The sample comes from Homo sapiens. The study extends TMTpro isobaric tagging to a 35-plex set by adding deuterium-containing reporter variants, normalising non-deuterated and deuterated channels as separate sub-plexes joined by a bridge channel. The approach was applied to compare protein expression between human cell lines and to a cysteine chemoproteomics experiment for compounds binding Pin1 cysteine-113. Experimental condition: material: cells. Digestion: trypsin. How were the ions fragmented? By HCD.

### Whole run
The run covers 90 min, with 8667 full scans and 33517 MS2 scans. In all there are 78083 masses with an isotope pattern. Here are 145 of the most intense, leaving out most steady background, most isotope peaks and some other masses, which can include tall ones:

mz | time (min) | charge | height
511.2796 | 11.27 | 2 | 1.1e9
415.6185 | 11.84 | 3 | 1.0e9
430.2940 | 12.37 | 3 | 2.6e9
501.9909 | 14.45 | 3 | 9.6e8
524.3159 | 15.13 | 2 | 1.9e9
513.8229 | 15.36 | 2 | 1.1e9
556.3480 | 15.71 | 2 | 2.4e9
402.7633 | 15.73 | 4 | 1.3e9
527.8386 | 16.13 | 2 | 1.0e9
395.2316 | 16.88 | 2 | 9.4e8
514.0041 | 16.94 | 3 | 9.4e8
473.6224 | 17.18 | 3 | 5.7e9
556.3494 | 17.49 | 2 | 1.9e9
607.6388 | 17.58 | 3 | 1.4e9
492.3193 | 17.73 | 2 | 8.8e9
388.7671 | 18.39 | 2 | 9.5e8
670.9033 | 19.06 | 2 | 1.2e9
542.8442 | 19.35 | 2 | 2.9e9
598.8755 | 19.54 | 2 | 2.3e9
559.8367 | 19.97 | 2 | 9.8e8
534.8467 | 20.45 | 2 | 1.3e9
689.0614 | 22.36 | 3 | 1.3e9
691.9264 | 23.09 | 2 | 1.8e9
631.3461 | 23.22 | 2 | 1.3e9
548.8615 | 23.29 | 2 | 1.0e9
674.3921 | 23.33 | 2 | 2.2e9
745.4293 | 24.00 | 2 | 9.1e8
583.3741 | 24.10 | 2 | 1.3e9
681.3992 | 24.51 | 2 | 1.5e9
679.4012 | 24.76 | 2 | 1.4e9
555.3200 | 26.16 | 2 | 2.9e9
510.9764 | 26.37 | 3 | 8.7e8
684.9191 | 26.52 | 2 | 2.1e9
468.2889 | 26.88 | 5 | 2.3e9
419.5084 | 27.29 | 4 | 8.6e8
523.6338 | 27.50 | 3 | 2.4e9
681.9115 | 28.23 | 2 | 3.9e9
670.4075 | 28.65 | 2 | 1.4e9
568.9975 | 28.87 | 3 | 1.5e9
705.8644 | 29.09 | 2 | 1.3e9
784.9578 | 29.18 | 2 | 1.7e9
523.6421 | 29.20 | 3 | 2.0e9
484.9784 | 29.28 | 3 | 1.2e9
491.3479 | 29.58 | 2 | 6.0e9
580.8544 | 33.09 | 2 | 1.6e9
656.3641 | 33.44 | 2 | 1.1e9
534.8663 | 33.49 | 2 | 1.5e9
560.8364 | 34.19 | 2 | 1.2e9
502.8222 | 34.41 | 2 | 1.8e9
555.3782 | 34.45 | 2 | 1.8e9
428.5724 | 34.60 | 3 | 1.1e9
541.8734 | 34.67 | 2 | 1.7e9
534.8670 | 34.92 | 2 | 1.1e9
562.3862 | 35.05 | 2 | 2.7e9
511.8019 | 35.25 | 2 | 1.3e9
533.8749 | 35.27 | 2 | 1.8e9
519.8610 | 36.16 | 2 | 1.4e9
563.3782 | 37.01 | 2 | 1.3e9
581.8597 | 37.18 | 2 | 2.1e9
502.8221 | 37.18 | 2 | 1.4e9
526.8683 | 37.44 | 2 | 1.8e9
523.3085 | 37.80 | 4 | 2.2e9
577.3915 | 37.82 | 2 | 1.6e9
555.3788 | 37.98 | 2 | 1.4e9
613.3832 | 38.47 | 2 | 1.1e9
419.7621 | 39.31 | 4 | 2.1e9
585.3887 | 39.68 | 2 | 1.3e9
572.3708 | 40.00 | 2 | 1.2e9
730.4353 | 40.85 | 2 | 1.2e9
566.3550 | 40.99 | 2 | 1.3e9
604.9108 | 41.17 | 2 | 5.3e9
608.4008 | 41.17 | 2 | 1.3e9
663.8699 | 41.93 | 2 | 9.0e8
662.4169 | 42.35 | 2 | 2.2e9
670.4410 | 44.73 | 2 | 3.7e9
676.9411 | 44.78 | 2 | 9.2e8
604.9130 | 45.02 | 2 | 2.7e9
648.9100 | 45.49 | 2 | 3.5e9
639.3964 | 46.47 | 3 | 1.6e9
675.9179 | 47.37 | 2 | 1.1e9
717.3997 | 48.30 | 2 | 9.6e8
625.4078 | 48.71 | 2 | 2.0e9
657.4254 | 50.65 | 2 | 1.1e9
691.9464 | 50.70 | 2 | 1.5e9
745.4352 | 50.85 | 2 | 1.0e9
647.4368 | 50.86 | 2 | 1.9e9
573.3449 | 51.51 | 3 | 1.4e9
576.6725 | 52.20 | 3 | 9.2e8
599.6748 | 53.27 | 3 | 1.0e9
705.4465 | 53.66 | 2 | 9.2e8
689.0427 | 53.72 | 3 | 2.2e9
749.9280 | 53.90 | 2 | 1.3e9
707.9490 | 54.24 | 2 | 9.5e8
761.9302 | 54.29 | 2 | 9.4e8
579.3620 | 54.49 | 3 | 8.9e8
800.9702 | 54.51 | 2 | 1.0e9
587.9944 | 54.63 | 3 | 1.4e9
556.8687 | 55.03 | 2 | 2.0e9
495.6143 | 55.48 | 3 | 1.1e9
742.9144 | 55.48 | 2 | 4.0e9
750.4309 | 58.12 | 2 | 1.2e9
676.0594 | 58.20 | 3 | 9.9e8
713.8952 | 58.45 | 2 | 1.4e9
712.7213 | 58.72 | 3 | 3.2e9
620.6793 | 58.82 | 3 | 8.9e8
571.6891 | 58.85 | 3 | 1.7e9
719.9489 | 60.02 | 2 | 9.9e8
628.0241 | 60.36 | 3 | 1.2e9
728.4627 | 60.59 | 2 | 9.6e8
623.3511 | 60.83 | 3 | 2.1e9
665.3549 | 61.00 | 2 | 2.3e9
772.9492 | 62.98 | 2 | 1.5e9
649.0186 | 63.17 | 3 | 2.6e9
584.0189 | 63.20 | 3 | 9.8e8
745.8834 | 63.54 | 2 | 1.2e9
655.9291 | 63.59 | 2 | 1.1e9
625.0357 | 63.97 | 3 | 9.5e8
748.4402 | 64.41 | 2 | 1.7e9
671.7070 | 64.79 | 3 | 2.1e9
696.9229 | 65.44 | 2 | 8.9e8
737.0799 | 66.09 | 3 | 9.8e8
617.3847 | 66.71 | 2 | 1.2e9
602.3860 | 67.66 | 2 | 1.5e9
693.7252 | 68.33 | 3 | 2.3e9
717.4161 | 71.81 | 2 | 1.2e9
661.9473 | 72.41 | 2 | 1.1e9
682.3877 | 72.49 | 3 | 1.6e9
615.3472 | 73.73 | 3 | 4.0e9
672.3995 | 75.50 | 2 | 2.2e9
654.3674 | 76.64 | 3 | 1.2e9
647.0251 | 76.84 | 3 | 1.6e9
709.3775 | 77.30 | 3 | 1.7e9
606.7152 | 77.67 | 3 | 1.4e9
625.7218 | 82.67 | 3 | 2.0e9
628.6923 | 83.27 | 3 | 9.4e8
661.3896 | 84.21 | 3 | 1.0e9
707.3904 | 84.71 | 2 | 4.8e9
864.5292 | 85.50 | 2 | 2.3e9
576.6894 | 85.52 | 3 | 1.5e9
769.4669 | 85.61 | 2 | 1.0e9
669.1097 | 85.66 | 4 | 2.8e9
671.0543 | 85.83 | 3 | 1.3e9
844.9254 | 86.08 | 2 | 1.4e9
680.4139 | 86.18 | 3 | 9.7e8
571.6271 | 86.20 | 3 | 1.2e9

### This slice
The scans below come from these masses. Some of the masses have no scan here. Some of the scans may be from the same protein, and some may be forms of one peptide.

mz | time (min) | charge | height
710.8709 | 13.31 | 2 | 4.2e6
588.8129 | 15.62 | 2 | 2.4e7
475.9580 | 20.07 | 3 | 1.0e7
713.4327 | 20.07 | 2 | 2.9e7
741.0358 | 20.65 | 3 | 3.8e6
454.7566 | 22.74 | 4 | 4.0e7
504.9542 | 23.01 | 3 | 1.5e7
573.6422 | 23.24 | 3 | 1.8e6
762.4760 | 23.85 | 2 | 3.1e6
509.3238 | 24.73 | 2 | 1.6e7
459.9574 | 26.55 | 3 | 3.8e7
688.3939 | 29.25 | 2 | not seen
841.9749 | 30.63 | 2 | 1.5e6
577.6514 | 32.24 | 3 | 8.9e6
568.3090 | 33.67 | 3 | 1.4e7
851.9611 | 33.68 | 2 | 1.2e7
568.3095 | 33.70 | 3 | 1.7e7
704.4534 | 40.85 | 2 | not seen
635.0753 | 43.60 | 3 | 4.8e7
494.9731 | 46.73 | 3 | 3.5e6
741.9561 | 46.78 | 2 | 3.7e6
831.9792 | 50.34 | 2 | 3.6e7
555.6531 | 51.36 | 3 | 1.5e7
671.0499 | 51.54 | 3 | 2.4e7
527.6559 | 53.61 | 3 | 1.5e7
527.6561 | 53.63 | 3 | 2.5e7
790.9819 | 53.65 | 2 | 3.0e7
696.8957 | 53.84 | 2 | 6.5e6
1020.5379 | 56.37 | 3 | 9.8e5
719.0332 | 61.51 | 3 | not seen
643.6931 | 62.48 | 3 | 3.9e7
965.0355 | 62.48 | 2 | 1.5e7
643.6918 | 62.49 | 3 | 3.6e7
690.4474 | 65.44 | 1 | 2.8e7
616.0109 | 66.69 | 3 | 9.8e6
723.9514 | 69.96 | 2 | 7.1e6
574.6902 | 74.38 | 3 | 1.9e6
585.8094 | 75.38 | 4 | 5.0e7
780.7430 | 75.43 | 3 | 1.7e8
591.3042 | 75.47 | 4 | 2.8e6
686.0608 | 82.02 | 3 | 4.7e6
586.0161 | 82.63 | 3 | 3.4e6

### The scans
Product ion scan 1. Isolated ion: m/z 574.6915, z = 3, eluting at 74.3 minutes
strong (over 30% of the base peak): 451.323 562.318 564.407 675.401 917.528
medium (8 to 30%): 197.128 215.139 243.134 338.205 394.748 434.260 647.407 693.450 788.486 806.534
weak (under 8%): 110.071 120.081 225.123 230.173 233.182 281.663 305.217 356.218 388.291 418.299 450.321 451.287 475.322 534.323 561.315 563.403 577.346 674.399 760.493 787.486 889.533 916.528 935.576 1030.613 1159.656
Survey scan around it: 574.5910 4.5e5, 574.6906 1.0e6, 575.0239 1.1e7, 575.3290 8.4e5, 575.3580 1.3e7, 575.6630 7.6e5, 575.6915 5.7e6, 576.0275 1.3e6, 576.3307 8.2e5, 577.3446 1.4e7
Best hit: [TMTpro]-ELQIQLELK[TMTpro]
How sure: 75%
Close rivals: [TMTpro]-EQLIQLELK[TMTpro], 25%
The peaks leave doubt about the order of one residue pair.
Protein: Golgin subfamily A member 4 (GOLGA4, Q13439), if the peptide is right
Marked peaks (first sequence):
675.401 → b3
451.323 → y1
564.407 → y2
788.486 → b4
693.450 → y3
243.134 → int LE
647.407 → a3
215.139 → int LE-CO
434.260 → b1
806.534 → y4
305.217 → intact tag
225.123 → int LE-H2O
760.493 → a4
356.218 → int LEL

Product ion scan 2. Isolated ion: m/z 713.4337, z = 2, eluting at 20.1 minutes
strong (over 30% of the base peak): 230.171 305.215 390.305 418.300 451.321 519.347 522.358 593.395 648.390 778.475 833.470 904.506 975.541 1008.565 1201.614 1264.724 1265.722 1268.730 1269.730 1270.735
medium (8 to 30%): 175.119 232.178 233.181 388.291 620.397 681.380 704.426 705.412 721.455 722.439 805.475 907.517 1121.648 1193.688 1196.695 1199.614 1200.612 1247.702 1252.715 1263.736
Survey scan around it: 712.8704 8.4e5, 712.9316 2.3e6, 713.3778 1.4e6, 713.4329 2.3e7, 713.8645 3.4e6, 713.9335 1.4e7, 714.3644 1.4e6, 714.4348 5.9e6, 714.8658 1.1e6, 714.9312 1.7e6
Best hit: [TMTpro]-ITEGQAAK[TMTpro]
How sure: 99%
Close rivals: none
Protein: tRNA-splicing endonuclease subunit Sen34 (TSEN34, Q9BSV6)
Marked peaks:
418.300 → b1
451.321 → y1
1008.565 → y7
833.470 → b5
778.475 → y5
904.506 → b6
305.215 → intact tag
390.305 → a1
593.395 → y3
522.358 → y2
975.541 → b7
648.390 → b3
519.347 → b2
907.517 → y6
705.412 → b4
704.426 → parent-H2O++
805.475 → a5
620.397 → a3
721.455 → y4

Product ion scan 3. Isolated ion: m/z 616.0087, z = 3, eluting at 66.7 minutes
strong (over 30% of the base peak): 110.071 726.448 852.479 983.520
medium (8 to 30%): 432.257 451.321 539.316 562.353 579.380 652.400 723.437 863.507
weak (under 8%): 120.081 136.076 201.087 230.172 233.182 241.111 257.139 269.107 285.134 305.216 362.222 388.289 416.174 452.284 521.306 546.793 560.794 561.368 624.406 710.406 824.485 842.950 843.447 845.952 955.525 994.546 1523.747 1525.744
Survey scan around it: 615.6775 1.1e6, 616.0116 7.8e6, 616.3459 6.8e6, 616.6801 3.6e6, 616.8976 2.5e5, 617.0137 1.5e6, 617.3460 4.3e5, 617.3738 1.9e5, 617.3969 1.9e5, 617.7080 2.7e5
Best hit: [TMTpro]-FSLAEMHFQK[TMTpro]
How sure: 99%
Close rivals: none
Protein: Cell division cycle protein 27 homolog (CDC27, P30260)
Marked peaks:
110.071 → imm. H
852.479 → b5
726.448 → y3
983.520 → b6
723.437 → b4
579.380 → y2
652.400 → b3
451.321 → y1
539.316 → b2
562.353 → y2-NH3
863.507 → y4
432.257 → y4++
269.107 → int MH
452.284 → b1
305.216 → intact tag
285.134 → int HF
824.485 → a5
560.794 → b7++
257.139 → int HF-CO
955.525 → a6
120.081 → imm. F
624.406 → a3
241.111 → int MH-CO
561.368 → y2-H2O
201.087 → int AE
416.174 → int MHF
994.546 → y5
521.306 → b2-H2O

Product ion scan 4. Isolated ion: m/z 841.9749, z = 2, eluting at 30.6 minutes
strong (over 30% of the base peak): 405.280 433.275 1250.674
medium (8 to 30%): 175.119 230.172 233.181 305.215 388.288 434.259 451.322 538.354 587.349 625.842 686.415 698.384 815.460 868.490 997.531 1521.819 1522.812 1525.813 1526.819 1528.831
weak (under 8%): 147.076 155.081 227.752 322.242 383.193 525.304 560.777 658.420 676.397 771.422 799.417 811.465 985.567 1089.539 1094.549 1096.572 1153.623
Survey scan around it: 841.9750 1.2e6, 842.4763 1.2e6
Best hit: [TMTpro]-QPGVEGLC[Carbamidomethyl]SK[TMTpro]
How sure: 99%
Close rivals: none
Protein: Zinc finger FYVE domain-containing protein 16 (ZFYVE16, Q7Z3T8)
Marked peaks:
433.275 → b1
1250.674 → y9
405.280 → a1
305.215 → intact tag
698.384 → y3
868.490 → y5
451.322 → y1
997.531 → y6
538.354 → y2
587.349 → b3
625.842 → y9++
815.460 → b5
686.415 → b4
658.420 → a4
155.081 → int PG
811.465 → y4
985.567 → b7
1153.623 → y8
383.193 → int PGVE

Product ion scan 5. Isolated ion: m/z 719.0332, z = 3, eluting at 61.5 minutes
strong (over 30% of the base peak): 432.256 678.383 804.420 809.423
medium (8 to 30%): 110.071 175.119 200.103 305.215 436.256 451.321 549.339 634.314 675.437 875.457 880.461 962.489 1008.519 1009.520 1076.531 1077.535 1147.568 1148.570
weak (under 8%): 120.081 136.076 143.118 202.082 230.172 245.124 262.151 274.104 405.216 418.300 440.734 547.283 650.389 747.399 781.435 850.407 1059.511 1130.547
Best hit: [TMTpro]-MLEMAQANSAGISDAVSR
How sure: 99%
Close rivals: none
Protein: Golgin subfamily A member 4 (GOLGA4, Q13439)
Marked peaks:
678.383 → b3
809.423 → b4
804.420 → y8
432.256 → y4
634.314 → y6
880.461 → b5
875.457 → y9
436.256 → b1
549.339 → b2
1077.535 → y11 M+1
962.489 → y10
175.119 → y1
200.103 → int AQ
1076.531 → y11
1148.570 → y12 M+1
1009.520 → b6 M+1
1147.568 → y12
305.215 → intact tag
1008.519 → b6
747.399 → y7
1059.511 → y11-NH3
262.151 → y2
202.082 → int NS
1130.547 → y12-NH3
547.283 → y5
245.124 → y2-NH3
274.104 → int SDA
650.389 → a3

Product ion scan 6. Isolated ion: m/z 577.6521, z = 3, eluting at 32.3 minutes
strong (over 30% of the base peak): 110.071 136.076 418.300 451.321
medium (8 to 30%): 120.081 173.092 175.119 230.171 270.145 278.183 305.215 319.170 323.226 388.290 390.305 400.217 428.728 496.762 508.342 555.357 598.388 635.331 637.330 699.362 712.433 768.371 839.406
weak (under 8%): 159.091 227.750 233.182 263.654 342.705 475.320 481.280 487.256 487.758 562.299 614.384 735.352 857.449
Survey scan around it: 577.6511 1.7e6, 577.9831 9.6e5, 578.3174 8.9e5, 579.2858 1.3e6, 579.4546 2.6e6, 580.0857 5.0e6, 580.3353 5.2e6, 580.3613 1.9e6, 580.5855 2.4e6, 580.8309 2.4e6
Best hit: [TMTpro]-IHEN[Deamidated]GYNFK[TMTpro]
How sure: 98%
Close rivals: none
Protein: Serine/threonine-protein kinase Nek6 (NEK6, Q9HC98) (or a close relative)
Marked peaks:
110.071 → imm. H
451.321 → y1
418.300 → b1
136.076 → imm. Y
278.183 → b2++
305.215 → intact tag
428.728 → b5++
120.081 → imm. F
400.217 → b4++
598.388 → y2
390.305 → a1
555.357 → b2
712.433 → y3
342.705 → b3++

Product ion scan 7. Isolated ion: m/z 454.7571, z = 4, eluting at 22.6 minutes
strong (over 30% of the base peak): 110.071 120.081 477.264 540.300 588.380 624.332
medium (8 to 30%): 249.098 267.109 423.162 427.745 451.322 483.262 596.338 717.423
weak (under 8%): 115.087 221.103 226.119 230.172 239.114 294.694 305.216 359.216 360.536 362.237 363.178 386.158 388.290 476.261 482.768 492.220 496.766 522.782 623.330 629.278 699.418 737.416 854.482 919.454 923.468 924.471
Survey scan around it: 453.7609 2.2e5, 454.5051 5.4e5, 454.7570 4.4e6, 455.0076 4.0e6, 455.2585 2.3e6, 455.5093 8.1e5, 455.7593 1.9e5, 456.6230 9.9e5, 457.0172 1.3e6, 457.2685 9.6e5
Best hit: [TMTpro]-GDFLPQHEHK[TMTpro]
How sure: 99%
Close rivals: none
Protein: Zinc finger FYVE domain-containing protein 16 (ZFYVE16, Q7Z3T8)
Marked peaks:
477.264 → b2
624.332 → b3
120.081 → imm. F
110.071 → imm. H
588.380 → y2
540.300 → y6++
451.322 → y1
596.338 → a3
427.745 → y4++
267.109 → int HE
717.423 → y3
483.262 → y5-NH3++
249.098 → int HE-H2O
363.178 → int PQH
482.768 → y5-H2O++
305.216 → intact tag
226.119 → int PQ
854.482 → y4
492.220 → int PQHE
476.261 → int LPQH
360.536 → y6+++
294.694 → y2++
362.237 → b1
699.418 → y3-H2O
239.114 → int HE-CO
359.216 → y3++
629.278 → int PQHEH
737.416 → b4

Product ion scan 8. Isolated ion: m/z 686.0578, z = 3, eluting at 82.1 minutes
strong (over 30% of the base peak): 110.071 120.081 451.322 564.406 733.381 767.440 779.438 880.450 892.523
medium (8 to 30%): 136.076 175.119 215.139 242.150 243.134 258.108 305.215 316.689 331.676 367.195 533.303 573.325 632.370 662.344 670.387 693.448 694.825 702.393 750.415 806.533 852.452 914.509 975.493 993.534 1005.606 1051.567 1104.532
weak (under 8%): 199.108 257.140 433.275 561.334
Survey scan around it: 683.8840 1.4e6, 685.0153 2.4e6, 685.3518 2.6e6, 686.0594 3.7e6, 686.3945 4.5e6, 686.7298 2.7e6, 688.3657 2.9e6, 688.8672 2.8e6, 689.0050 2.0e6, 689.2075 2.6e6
Best hit: [TMTpro]-QQAFLLHFPPTLPSR
How sure: 99%
Close rivals: none
Protein: Chromosome transmission fidelity protein 18 homolog (CHTF18, Q8WVB6)
Marked peaks:
120.081 → imm. F
110.071 → imm. H
767.440 → y7
892.523 → b5
779.438 → b4
1005.606 → b6
632.370 → b3
914.509 → y8
670.387 → y6
175.119 → y1
305.215 → intact tag
1051.567 → y9
215.139 → int TL
750.415 → y7-NH3
433.275 → b1
561.334 → b2
199.108 → int PT
Further peaks fit a co-eluting peptide: [TMTpro]-NNEAFLQELELK[TMTpro] [z=3] - y1 451.322, b2 533.303, y2 564.406, b3 662.344, y3 693.448, b4 733.381, y4 806.533, b5 880.450, b6 993.534

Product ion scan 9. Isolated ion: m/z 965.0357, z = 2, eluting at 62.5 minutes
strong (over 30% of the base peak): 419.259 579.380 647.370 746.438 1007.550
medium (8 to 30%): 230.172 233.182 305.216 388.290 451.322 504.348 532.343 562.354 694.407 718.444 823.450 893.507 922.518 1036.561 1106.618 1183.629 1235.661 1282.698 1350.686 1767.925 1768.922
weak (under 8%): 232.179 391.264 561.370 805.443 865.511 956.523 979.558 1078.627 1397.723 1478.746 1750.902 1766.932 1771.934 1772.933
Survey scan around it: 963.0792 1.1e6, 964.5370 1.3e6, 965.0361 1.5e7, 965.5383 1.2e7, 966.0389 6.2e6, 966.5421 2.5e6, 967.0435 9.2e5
Best hit: [TMTpro]-NIDVFNVEDQK[TMTpro]
How sure: 99%
Close rivals: none
Protein: Golgi membrane protein 1 (GOLM1, Q8NBJ4)
Marked peaks:
647.370 → b3
746.438 → b4
419.259 → b1
579.380 → y2
1007.550 → b6
451.322 → y1
893.507 → b5
823.450 → y4
694.407 → y3
305.216 → intact tag
1350.686 → b9
1106.618 → b7
532.343 → b2
1183.629 → y7
1036.561 → y6
922.518 → y5
562.354 → y2-NH3
504.348 → a2
718.444 → a4
1282.698 → y8
1235.661 → b8
956.523 → parent-NH3++
865.511 → a5
1397.723 → y9
561.370 → y2-H2O
391.264 → a1
979.558 → a6
805.443 → y4-H2O
1478.746 → b10
1078.627 → a7

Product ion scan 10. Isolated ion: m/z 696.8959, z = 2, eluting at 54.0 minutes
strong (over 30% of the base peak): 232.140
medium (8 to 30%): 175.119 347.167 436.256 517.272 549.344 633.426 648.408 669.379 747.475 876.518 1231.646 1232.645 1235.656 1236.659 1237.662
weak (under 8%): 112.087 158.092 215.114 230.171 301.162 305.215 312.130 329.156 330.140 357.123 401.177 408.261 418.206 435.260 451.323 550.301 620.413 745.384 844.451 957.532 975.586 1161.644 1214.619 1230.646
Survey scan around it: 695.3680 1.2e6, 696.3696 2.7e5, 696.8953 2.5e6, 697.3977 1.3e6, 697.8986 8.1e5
Best hit: [TMTpro]-MLVVEVAN[Deamidated]GR
How sure: 99%
Close rivals: none
Protein: tRNA-splicing endonuclease subunit Sen34 (TSEN34, Q9BSV6)
Marked peaks:
232.140 → y2
648.408 → b3
347.167 → y3
876.518 → b5
436.256 → b1
549.344 → b2
175.119 → y1
747.475 → b4
517.272 → y5
330.140 → y3-NH3
215.114 → y2-NH3
158.092 → y1-NH3
957.532 → y9
1161.644 → b8
329.156 → y3-H2O
305.215 → intact tag
408.261 → a1
975.586 → b6
844.451 → y8
745.384 → y7
112.087 → imm. R-NH3
418.206 → y4
401.177 → y4-NH3
620.413 → a3

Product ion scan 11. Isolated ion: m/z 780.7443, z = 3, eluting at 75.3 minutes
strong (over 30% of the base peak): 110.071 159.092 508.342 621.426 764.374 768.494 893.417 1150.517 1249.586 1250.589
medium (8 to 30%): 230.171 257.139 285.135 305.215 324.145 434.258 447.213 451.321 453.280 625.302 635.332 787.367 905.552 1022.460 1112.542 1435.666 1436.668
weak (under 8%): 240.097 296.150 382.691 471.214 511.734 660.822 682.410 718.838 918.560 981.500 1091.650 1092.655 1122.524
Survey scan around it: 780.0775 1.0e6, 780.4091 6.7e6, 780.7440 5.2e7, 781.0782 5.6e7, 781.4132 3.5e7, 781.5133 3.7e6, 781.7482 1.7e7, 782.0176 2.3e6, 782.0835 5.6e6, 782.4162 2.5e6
Best hit: [TMTpro]-ESNEEEQVWHFLGK[TMTpro]
How sure: 99%
Close rivals: none
Protein: Inorganic pyrophosphatase 2, mitochondrial (PPA2, Q9H2U2)
Marked peaks:
110.071 → imm. H
621.426 → y3
768.494 → y4
508.342 → y2
159.092 → imm. W
1150.517 → b7
1250.589 → b8 M+1
1249.586 → b8
764.374 → b4
893.417 → b5
1022.460 → b6
905.552 → y5
451.321 → y1
434.258 → b1
285.135 → int HF
324.145 → int WH
635.332 → b3
1436.668 → b9 M+1
257.139 → int HF-CO
453.280 → y5++
305.215 → intact tag
1435.666 → b9
471.214 → int WHF
296.150 → int WH-CO
1122.524 → a7

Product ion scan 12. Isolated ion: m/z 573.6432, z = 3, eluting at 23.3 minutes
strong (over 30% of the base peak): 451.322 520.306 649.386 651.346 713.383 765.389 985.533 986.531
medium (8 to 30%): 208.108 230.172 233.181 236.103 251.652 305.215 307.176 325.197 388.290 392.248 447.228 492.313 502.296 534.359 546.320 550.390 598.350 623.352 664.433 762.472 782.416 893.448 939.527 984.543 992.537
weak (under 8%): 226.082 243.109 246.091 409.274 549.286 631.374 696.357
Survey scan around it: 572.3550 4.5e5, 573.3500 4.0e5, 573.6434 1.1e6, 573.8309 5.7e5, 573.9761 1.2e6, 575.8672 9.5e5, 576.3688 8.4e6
Best hit: [TMTpro]-SQMNQIDM[Oxidation]K[TMTpro]
How sure: 99%
Close rivals: none
Protein: Zinc finger FYVE domain-containing protein 16 (ZFYVE16, Q7Z3T8)
Marked peaks:
520.306 → b2
451.322 → y1
649.386 → y3-CH4SO
651.346 → b3
765.389 → b4
713.383 → y3
893.448 → b5
392.248 → b1
534.359 → y2-CH4SO
305.215 → intact tag
492.313 → a2
762.472 → y4-CH4SO
502.296 → b2-H2O
623.352 → a3
598.350 → y2
246.091 → int MN
243.109 → int NQ
696.357 → y3-NH3

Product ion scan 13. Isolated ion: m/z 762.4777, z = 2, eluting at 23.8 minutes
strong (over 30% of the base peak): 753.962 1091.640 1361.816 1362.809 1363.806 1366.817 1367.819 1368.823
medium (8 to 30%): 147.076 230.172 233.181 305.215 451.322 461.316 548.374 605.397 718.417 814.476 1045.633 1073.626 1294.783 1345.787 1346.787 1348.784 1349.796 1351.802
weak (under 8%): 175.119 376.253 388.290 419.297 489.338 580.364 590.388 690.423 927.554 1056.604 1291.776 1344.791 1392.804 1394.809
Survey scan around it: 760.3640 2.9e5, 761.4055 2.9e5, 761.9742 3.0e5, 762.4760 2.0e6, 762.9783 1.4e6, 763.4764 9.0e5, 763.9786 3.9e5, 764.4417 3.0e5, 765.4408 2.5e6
Best hit: [TMTpro]-REQLIEK[TMTpro]
How sure: 40%
Close rivals: [TMTpro]-RQELLEK[TMTpro], 20%
Another sequence also explains some of the peaks.
Marked peaks (first sequence):
753.962 → parent-NH3++
451.322 → y1
1073.626 → b6
718.417 → b3
305.215 → intact tag
461.316 → b1
1045.633 → a6
814.476 → b4-NH3
580.364 → y2
1056.604 → b6-NH3
927.554 → b5-NH3
690.423 → a3

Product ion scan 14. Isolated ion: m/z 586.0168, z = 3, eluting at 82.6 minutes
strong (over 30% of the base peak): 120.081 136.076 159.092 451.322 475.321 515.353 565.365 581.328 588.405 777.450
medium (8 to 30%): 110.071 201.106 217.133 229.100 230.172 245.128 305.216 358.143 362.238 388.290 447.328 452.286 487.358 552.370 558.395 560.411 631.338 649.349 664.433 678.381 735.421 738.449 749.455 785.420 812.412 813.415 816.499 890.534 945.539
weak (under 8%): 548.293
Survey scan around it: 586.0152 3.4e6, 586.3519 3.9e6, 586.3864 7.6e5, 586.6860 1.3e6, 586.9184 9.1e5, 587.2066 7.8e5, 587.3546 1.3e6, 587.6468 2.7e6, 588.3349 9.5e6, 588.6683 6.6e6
Best hit: [TMTpro]-FEPVLQWTK[TMTpro]
How sure: 99%
Close rivals: none
Protein: MHC class II regulatory factor RFX1 (RFX1, P22670)
Marked peaks:
120.081 → imm. F
451.322 → y1
581.328 → b2
777.450 → b4
159.092 → imm. W
552.370 → y2
305.216 → intact tag
749.455 → a4
738.449 → y3
452.286 → b1
890.534 → b5
678.381 → b3

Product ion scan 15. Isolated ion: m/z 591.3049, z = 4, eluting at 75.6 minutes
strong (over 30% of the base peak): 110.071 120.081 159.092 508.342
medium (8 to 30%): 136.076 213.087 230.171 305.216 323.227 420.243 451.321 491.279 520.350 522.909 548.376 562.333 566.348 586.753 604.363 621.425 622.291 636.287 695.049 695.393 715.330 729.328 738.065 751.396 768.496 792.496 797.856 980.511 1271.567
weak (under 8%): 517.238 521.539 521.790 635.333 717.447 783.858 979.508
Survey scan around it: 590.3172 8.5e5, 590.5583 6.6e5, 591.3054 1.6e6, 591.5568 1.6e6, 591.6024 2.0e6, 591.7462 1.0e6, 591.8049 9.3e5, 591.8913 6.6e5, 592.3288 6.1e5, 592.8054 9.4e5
Best hit: [TMTpro]-ESNEEEQVWHFLGK[TMTpro] plus a sodium ion in place of a proton (+21.982 Da), site not determined
How sure: 40%
Close rivals: none
Protein: Inorganic pyrophosphatase 2, mitochondrial (PPA2, Q9H2U2), if the peptide is right
Marked peaks:
110.071 → imm. H
120.081 → imm. F
508.342 → y2
159.092 → imm. W
621.425 → y3
451.321 → y1
305.216 → intact tag
797.856 → b10++
768.496 → y4
1271.567 → b8
635.333 → b3

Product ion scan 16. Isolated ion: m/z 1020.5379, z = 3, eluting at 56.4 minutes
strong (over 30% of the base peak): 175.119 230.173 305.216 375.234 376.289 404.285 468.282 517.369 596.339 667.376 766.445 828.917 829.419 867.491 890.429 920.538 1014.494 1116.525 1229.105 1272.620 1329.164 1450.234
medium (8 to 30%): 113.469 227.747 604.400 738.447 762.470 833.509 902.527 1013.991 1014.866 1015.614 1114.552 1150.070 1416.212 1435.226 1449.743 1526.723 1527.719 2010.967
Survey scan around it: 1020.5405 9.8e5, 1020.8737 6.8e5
Best hit: [TMTpro]-VLSSAASLPGSELPSSRPEGSQGGELSR
How sure: 90%
Close rivals: none
Protein: Protein transport protein Sec16A (SEC16A, O15027)
Marked peaks:
404.285 → b1
1272.620 → y12
829.419 → y16++ M+1
175.119 → y1
920.538 → b7
1116.525 → y11
305.216 → intact tag
828.917 → y16++
517.369 → b2
890.429 → y9
376.289 → a1
375.234 → y3
1527.719 → y15-NH3 M+1
1014.866 → parent-NH3+++
833.509 → b6
1013.991 → y20++
762.470 → b5
604.400 → b3
902.527 → b7-H2O
1015.614 → b8-H2O
1526.723 → y15-NH3

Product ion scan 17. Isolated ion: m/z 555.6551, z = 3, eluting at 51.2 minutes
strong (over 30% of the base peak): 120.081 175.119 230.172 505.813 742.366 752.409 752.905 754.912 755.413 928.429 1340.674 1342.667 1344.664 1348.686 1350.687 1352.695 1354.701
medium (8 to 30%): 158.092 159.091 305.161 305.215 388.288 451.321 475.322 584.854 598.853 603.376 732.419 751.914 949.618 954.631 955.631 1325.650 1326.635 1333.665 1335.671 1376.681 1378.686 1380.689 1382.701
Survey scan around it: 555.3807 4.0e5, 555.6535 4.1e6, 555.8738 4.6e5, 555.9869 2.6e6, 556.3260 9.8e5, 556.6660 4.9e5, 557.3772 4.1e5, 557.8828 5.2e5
Best hit: [TMTpro]-K[TMTpro]GESWFFR
How sure: 99%
Close rivals: none
Protein: Protein transport protein Sec16A (SEC16A, O15027)
Marked peaks:
175.119 → y1
120.081 → imm. F
742.366 → y5
505.813 → b4++
928.429 → y7
598.853 → b5++
159.091 → imm. W
305.161 → y2-NH3
305.215 → intact tag
158.092 → y1-NH3

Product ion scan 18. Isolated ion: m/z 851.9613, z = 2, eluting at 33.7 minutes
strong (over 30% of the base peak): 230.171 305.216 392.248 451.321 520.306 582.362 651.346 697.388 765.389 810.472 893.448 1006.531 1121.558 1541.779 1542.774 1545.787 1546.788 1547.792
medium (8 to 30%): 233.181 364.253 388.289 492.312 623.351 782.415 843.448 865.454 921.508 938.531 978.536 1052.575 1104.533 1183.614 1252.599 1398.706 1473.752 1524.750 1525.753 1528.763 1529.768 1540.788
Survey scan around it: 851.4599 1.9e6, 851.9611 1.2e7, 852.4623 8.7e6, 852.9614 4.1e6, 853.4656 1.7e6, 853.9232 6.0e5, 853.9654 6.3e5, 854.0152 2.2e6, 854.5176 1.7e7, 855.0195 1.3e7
Compared with scan 12, the neutral mass is about 16.00 Da lighter. Shared peaks include scan 12's b1, b2, b3, b4, b5 and y1. Moved by the same mass: scan 12's y2 to 582.362, y3 to 697.388.
Best hit: [TMTpro]-SQMNQIDMK[TMTpro]
How sure: 99%
Close rivals: none
Protein: Zinc finger FYVE domain-containing protein 16 (ZFYVE16, Q7Z3T8)
Marked peaks:
582.362 → y2
1121.558 → b7
893.448 → b5
697.388 → y3
520.306 → b2
451.321 → y1
765.389 → b4
392.248 → b1
651.346 → b3
1006.531 → b6
305.216 → intact tag
810.472 → y4
865.454 → a5
1052.575 → y6
1252.599 → b8
1104.533 → b7-NH3
1183.614 → y7
623.351 → a3
938.531 → y5
492.312 → a2
843.448 → parent-NH3++
978.536 → a6
364.253 → a1
921.508 → y5-NH3

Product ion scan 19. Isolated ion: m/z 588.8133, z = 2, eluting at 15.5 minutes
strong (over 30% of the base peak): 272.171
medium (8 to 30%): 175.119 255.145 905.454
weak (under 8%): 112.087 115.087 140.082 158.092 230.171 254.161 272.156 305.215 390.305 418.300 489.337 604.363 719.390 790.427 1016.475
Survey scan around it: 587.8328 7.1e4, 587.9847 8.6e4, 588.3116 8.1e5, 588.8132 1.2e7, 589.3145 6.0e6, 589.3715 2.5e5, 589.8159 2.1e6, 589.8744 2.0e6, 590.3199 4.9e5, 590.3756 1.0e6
Best hit: [TMTpro]-IADDADPR
How sure: 99%
Close rivals: none
Protein: Zinc finger CCCH-type antiviral protein 1 (ZC3HAV1, Q7Z2W4)
Marked peaks:
272.171 → y2
175.119 → y1
905.454 → b6
255.145 → y2-NH3
418.300 → b1
719.390 → b4
254.161 → y2-H2O
390.305 → a1
604.363 → b3
305.215 → intact tag
158.092 → y1-NH3
489.337 → b2
790.427 → b5
112.087 → imm. R-NH3

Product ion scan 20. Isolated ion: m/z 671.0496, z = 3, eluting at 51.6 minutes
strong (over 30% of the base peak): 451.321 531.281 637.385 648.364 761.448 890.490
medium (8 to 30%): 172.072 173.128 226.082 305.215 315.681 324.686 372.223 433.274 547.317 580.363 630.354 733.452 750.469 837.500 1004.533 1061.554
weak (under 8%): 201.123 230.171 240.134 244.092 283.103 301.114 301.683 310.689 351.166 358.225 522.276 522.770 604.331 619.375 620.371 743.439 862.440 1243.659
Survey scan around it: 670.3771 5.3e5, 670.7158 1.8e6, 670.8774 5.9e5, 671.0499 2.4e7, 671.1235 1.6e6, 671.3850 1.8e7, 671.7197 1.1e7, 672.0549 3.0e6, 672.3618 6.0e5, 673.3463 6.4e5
Best hit: [TMTpro]-QNTIENGLSLGEK[TMTpro]
How sure: 99%
Close rivals: none
Protein: Zinc finger FYVE domain-containing protein 16 (ZFYVE16, Q7Z3T8)
Marked peaks:
637.385 → y3
648.364 → b3
761.448 → b4
451.321 → y1
890.490 → b5
1061.554 → b7
837.500 → y5
580.363 → y2
547.317 → b2
750.469 → y4
173.128 → int LS-CO
433.274 → b1
630.354 → b3-H2O
1004.533 → b6
733.452 → a4
172.072 → int NG
226.082 → int EN-H2O
305.215 → intact tag
301.114 → int ENG
620.371 → a3
743.439 → b4-H2O
1243.659 → b9-H2O
201.123 → int LS
244.092 → int EN
283.103 → int ENG-H2O
619.375 → y3-H2O

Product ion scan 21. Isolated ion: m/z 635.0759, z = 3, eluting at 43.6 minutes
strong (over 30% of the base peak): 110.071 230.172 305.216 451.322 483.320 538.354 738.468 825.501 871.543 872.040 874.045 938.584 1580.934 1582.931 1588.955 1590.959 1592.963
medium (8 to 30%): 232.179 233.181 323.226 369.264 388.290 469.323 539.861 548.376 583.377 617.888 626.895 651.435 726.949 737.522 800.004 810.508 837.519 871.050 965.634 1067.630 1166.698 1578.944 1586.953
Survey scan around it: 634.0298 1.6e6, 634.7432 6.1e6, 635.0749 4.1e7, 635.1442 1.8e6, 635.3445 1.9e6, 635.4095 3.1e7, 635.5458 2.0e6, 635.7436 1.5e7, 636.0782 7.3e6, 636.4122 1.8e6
Best hit: [TMTpro]-K[TMTpro]VEISSLSK[TMTpro]
How sure: 99%
Close rivals: none
Protein: Golgin subfamily A member 4 (GOLGA4, Q13439)
Marked peaks:
483.320 → b3++
825.501 → y5
538.354 → y2
451.322 → y1
738.468 → y4
305.216 → intact tag
938.584 → y6
626.895 → b6++
1166.698 → y8
651.435 → y3
539.861 → b4++
1067.630 → y7
369.264 → b1++
583.377 → b5++
965.634 → b3
617.888 → b6-H2O++
726.949 → b8++
737.522 → b1

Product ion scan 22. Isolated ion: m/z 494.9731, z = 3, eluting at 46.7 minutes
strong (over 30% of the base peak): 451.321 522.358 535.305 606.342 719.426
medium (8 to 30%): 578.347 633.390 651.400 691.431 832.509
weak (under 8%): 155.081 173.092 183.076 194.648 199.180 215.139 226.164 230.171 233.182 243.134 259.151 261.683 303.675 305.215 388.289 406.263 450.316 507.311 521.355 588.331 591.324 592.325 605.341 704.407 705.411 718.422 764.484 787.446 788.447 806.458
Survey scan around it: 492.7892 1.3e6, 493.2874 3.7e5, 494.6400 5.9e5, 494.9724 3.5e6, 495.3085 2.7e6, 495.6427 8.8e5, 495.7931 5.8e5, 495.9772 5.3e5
Best hit: [TMTpro]-TEALLEAK[TMTpro]
How sure: 99%
Close rivals: none
Protein: Golgin subfamily A member 4 (GOLGA4, Q13439)
Marked peaks:
606.342 → b3
719.426 → b4
522.358 → y2
451.321 → y1
535.305 → b2
651.400 → y3
578.347 → a3
691.431 → a4
633.390 → y3-H2O
832.509 → b5
243.134 → int LE
215.139 → int LE-CO
764.484 → y4
305.215 → intact tag
406.263 → b1
261.683 → y2++
507.311 → a2
226.164 → y1++
588.331 → b3-H2O

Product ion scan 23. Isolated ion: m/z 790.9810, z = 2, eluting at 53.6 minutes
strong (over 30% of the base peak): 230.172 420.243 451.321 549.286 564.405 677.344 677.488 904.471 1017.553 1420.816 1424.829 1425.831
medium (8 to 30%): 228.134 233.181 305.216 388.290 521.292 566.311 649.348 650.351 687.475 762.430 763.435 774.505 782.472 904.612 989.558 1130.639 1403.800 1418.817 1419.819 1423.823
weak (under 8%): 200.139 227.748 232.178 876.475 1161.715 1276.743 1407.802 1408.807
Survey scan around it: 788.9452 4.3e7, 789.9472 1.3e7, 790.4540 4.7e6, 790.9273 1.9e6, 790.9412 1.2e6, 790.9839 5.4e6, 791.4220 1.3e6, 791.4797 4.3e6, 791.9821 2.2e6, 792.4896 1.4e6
Best hit: [TMTpro]-DEQINLLK[TMTpro]
How sure: 99%
Close rivals: none
Protein: Golgin subfamily A member 4 (GOLGA4, Q13439)
Marked peaks:
451.321 → y1
677.344 → b3
904.471 → b5
564.405 → y2
1017.553 → b6
420.243 → b1
549.286 → b2
677.488 → y3
1130.639 → b7
305.216 → intact tag
649.348 → a3
989.558 → a6
774.505 → y4-NH3
904.612 → y5
521.292 → a2
228.134 → int IN
782.472 → parent-NH3++
876.475 → a5
1161.715 → y7
200.139 → int IN-CO

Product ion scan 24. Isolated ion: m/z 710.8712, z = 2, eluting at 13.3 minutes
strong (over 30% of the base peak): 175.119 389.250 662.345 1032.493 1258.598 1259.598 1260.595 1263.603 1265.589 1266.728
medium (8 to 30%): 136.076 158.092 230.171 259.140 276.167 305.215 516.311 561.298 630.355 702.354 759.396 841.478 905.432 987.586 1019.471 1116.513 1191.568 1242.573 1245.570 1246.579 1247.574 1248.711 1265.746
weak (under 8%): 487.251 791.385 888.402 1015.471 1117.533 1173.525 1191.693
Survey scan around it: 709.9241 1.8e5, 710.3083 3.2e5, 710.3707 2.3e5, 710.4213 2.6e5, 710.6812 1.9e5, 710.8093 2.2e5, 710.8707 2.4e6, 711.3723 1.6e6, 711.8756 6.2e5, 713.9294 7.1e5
Best hit: [TMTpro]-PNNETGDITR
How sure: 99%
Close rivals: none
Protein: Zinc finger FYVE domain-containing protein 16 (ZFYVE16, Q7Z3T8)
Marked peaks:
389.250 → y3
175.119 → y1
1032.493 → b7
662.345 → y6
305.215 → intact tag
759.396 → b4
259.140 → y2-NH3
702.354 → parent-NH3++
630.355 → b3
1019.471 → y9
905.432 → y8
516.311 → b2
561.298 → y5
158.092 → y1-NH3
276.167 → y2
1015.471 → b7-NH3
791.385 → y7
888.402 → y8-NH3
487.251 → y4-NH3

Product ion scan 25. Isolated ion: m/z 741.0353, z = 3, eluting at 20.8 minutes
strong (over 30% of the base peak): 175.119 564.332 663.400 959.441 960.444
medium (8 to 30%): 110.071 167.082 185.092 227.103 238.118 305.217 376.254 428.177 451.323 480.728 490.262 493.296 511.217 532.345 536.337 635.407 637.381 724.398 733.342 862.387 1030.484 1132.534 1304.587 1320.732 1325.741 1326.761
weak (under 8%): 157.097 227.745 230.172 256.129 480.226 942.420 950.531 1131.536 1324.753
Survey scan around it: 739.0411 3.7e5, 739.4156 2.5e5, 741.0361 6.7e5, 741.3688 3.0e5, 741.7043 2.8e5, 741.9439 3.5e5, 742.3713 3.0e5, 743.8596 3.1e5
Best hit: [TMTpro]-STAVPSAGDTAPEQDSVER
How sure: 99%
Close rivals: none
Protein: Chromosome transmission fidelity protein 18 homolog (CHTF18, Q8WVB6)
Marked peaks:
663.400 → b4
564.332 → b3
960.444 → y8 M+1
959.441 → y8
175.119 → y1
490.262 → y4
428.177 → int PSAGD
167.082 → int PS-H2O
238.118 → int PSA-H2O
635.407 → a4
185.092 → int PS
536.337 → a3
733.342 → y6
862.387 → y7
1030.484 → y9
305.217 → intact tag
493.296 → b2
227.103 → int PE
1132.534 → y10 M+1
480.226 → y8++
1131.536 → y10
157.097 → int PS-CO
256.129 → int PSA
942.420 → y8-NH3

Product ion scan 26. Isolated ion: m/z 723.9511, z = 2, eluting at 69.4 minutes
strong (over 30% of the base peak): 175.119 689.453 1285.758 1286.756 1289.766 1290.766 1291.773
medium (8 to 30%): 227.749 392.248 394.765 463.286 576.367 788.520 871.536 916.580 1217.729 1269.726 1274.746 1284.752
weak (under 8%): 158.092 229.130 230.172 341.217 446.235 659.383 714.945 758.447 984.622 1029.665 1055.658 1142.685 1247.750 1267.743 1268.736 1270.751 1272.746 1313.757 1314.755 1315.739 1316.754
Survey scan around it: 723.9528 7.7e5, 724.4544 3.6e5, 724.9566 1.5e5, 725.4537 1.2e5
Best hit: [TMTpro]-SALLVQLATAR
How sure: 99%
Close rivals: none
Protein: tRNA-splicing endonuclease subunit Sen34 (TSEN34, Q9BSV6)
Marked peaks:
175.119 → y1
689.453 → b4
788.520 → b5
576.367 → b3
916.580 → b6
392.248 → b1
871.536 → y8
463.286 → b2
158.092 → y1-NH3
984.622 → y9
1055.658 → y10
758.447 → y7
1029.665 → b7
659.383 → y6
229.130 → y2-NH3
341.217 → int LVQ
714.945 → parent-H2O++

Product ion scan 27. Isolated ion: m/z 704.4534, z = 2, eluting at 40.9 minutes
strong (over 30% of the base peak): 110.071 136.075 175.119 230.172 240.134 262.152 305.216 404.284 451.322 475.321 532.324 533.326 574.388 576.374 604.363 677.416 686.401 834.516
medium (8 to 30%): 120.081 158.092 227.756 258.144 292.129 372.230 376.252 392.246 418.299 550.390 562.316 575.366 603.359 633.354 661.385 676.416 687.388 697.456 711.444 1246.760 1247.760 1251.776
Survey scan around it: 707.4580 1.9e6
Best hit: [TMTpro]-VAVHFVK[TMTpro]
How sure: 99%
Close rivals: none
Protein: Protection of telomeres protein 1 (POT1, Q9NUX5)
Marked peaks:
110.071 → imm. H
451.322 → y1
305.216 → intact tag
574.388 → b3
404.284 → b1
475.321 → b2
834.516 → y4
550.390 → y2
697.456 → y3
120.081 → imm. F
711.444 → b4

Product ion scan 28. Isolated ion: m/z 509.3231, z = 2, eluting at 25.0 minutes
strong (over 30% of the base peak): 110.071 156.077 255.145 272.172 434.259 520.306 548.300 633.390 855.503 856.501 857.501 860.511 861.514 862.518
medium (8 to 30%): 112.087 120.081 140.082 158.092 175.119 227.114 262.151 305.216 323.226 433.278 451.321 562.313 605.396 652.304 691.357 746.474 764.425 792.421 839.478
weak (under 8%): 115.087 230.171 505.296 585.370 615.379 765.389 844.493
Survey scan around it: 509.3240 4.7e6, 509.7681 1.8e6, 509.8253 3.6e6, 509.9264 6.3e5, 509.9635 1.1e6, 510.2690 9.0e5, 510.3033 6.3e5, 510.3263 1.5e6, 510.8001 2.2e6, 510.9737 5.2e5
Best hit: [TMTpro]-TVGALPR
How sure: 40%
Close rivals: none
Protein: tRNA-splicing endonuclease subunit Sen34 (TSEN34, Q9BSV6), if the peptide is right
Marked peaks:
633.390 → b4
255.145 → y2-NH3
272.172 → y2
175.119 → y1
746.474 → b5
605.396 → a4
158.092 → y1-NH3
112.087 → imm. R-NH3
305.216 → intact tag
615.379 → b4-H2O

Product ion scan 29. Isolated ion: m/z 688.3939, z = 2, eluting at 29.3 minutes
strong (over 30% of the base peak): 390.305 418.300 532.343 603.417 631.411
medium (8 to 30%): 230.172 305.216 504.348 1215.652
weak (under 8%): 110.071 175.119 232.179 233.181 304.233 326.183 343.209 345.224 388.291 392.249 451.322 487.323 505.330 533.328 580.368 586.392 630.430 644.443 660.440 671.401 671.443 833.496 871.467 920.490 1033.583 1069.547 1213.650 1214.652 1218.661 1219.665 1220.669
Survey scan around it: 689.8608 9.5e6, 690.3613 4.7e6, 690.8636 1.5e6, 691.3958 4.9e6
Best hit: [TMTpro]-SLLGSAAEPAR
How sure: 90%
Close rivals: none
Protein: Tetratricopeptide repeat protein 14 (TTC14, Q96N46)
Marked peaks:
305.216 → intact tag
343.209 → y3
175.119 → y1
326.183 → y3-NH3
392.249 → b1
1033.583 → b8
487.323 → b2-H2O
871.467 → y9
505.330 → b2
833.496 → b6

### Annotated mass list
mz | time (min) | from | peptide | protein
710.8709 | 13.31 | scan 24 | [TMTpro]-PNNETGDITR | ZFYVE16
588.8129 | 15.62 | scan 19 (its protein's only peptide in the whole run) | [TMTpro]-IADDADPR | ZC3HAV1 (rests on one peptide)
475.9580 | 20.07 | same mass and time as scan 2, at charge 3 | [TMTpro]-ITEGQAAK[TMTpro] | TSEN34
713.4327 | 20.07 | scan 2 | [TMTpro]-ITEGQAAK[TMTpro] | TSEN34
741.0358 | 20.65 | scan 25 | [TMTpro]-STAVPSAGDTAPEQDSVER | CHTF18
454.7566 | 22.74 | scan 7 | [TMTpro]-GDFLPQHEHK[TMTpro] | ZFYVE16
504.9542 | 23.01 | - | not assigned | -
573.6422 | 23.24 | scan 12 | [TMTpro]-SQMNQIDM[Oxidation]K[TMTpro] | ZFYVE16
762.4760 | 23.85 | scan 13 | [TMTpro]-REQLIEK[TMTpro] (only a guess) | -
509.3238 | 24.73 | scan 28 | [TMTpro]-TVGALPR (only a guess) | TSEN34, if the peptide is right
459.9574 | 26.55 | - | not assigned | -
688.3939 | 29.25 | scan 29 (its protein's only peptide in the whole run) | [TMTpro]-SLLGSAAEPAR | TTC14 (rests on one peptide)
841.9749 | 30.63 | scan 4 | [TMTpro]-QPGVEGLC[Carbamidomethyl]SK[TMTpro] | ZFYVE16
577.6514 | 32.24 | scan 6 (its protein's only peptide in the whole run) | [TMTpro]-IHEN[Deamidated]GYNFK[TMTpro] | NEK6 (or a close relative) (rests on one peptide)
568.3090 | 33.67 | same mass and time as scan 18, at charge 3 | [TMTpro]-SQMNQIDMK[TMTpro] | ZFYVE16
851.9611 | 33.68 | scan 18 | [TMTpro]-SQMNQIDMK[TMTpro] | ZFYVE16
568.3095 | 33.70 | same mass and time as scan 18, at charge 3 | [TMTpro]-SQMNQIDMK[TMTpro] | ZFYVE16
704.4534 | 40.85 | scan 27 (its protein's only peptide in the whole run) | [TMTpro]-VAVHFVK[TMTpro] | POT1 (rests on one peptide)
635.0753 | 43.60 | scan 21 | [TMTpro]-K[TMTpro]VEISSLSK[TMTpro] | GOLGA4
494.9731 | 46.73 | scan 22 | [TMTpro]-TEALLEAK[TMTpro] | GOLGA4
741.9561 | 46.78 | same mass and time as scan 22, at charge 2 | [TMTpro]-TEALLEAK[TMTpro] | GOLGA4
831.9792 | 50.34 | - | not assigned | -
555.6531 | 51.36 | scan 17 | [TMTpro]-K[TMTpro]GESWFFR | SEC16A
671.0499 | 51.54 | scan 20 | [TMTpro]-QNTIENGLSLGEK[TMTpro] | ZFYVE16
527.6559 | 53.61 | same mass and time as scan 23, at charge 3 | [TMTpro]-DEQINLLK[TMTpro] | GOLGA4
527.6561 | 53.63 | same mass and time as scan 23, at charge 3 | [TMTpro]-DEQINLLK[TMTpro] | GOLGA4
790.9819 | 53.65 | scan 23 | [TMTpro]-DEQINLLK[TMTpro] | GOLGA4
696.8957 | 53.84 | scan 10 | [TMTpro]-MLVVEVAN[Deamidated]GR | TSEN34
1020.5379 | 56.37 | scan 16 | [TMTpro]-VLSSAASLPGSELPSSRPEGSQGGELSR | SEC16A
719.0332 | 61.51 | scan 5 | [TMTpro]-MLEMAQANSAGISDAVSR | GOLGA4
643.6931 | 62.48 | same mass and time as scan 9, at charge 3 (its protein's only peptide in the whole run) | [TMTpro]-NIDVFNVEDQK[TMTpro] | GOLM1 (rests on one peptide)
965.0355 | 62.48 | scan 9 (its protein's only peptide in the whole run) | [TMTpro]-NIDVFNVEDQK[TMTpro] | GOLM1 (rests on one peptide)
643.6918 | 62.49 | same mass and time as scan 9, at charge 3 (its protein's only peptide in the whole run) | [TMTpro]-NIDVFNVEDQK[TMTpro] | GOLM1 (rests on one peptide)
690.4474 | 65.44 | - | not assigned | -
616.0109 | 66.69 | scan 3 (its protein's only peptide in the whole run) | [TMTpro]-FSLAEMHFQK[TMTpro] | CDC27 (rests on one peptide)
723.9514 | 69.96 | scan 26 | [TMTpro]-SALLVQLATAR | TSEN34
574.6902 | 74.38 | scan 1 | [TMTpro]-ELQIQLELK[TMTpro] (uncertain) | GOLGA4, if the peptide is right
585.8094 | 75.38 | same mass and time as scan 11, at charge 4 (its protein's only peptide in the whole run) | [TMTpro]-ESNEEEQVWHFLGK[TMTpro] | PPA2 (rests on one peptide)
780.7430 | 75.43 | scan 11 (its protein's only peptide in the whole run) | [TMTpro]-ESNEEEQVWHFLGK[TMTpro] | PPA2 (rests on one peptide)
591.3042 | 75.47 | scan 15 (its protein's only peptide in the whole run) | [TMTpro]-ESNEEEQVWHFLGK[TMTpro] + a sodium ion in place of a proton (+21.982 Da) (site open) (only a guess) | PPA2, if the peptide is right (rests on one peptide)
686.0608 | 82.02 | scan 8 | [TMTpro]-QQAFLLHFPPTLPSR | CHTF18
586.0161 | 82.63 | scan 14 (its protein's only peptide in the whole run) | [TMTpro]-FEPVLQWTK[TMTpro] | RFX1 (rests on one peptide)

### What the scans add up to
- Scans 2, 10 and 26: 3 peptides of tRNA-splicing endonuclease subunit Sen34 (TSEN34, Q9BSV6). These scans cover residues 1-10, 116-123 and 181-191 of its 310 residues. Scan 28 may belong here too.
- Scans 4, 7, 12, 18, 20 and 24: 5 peptides of Zinc finger FYVE domain-containing protein 16 (ZFYVE16, Q7Z3T8). These scans cover residues 395-404, 559-567, 602-614, 856-865 and 924-933 of its 1539 residues.
- Scans 5, 21, 22 and 23: 4 peptides of Golgin subfamily A member 4 (GOLGA4, Q13439). These scans cover residues 1003-1020, 1224-1231, 1366-1374 and 1478-1485 of its 2230 residues. Scan 1 may belong here too.
- Scans 8 and 25: 2 peptides of Chromosome transmission fidelity protein 18 homolog (CHTF18, Q8WVB6). These scans cover residues 503-517 and 924-942 of its 975 residues.
- Scans 16 and 17: 2 peptides of Protein transport protein Sec16A (SEC16A, O15027). These scans cover residues 2104-2111 and 2265-2292 of its 2357 residues.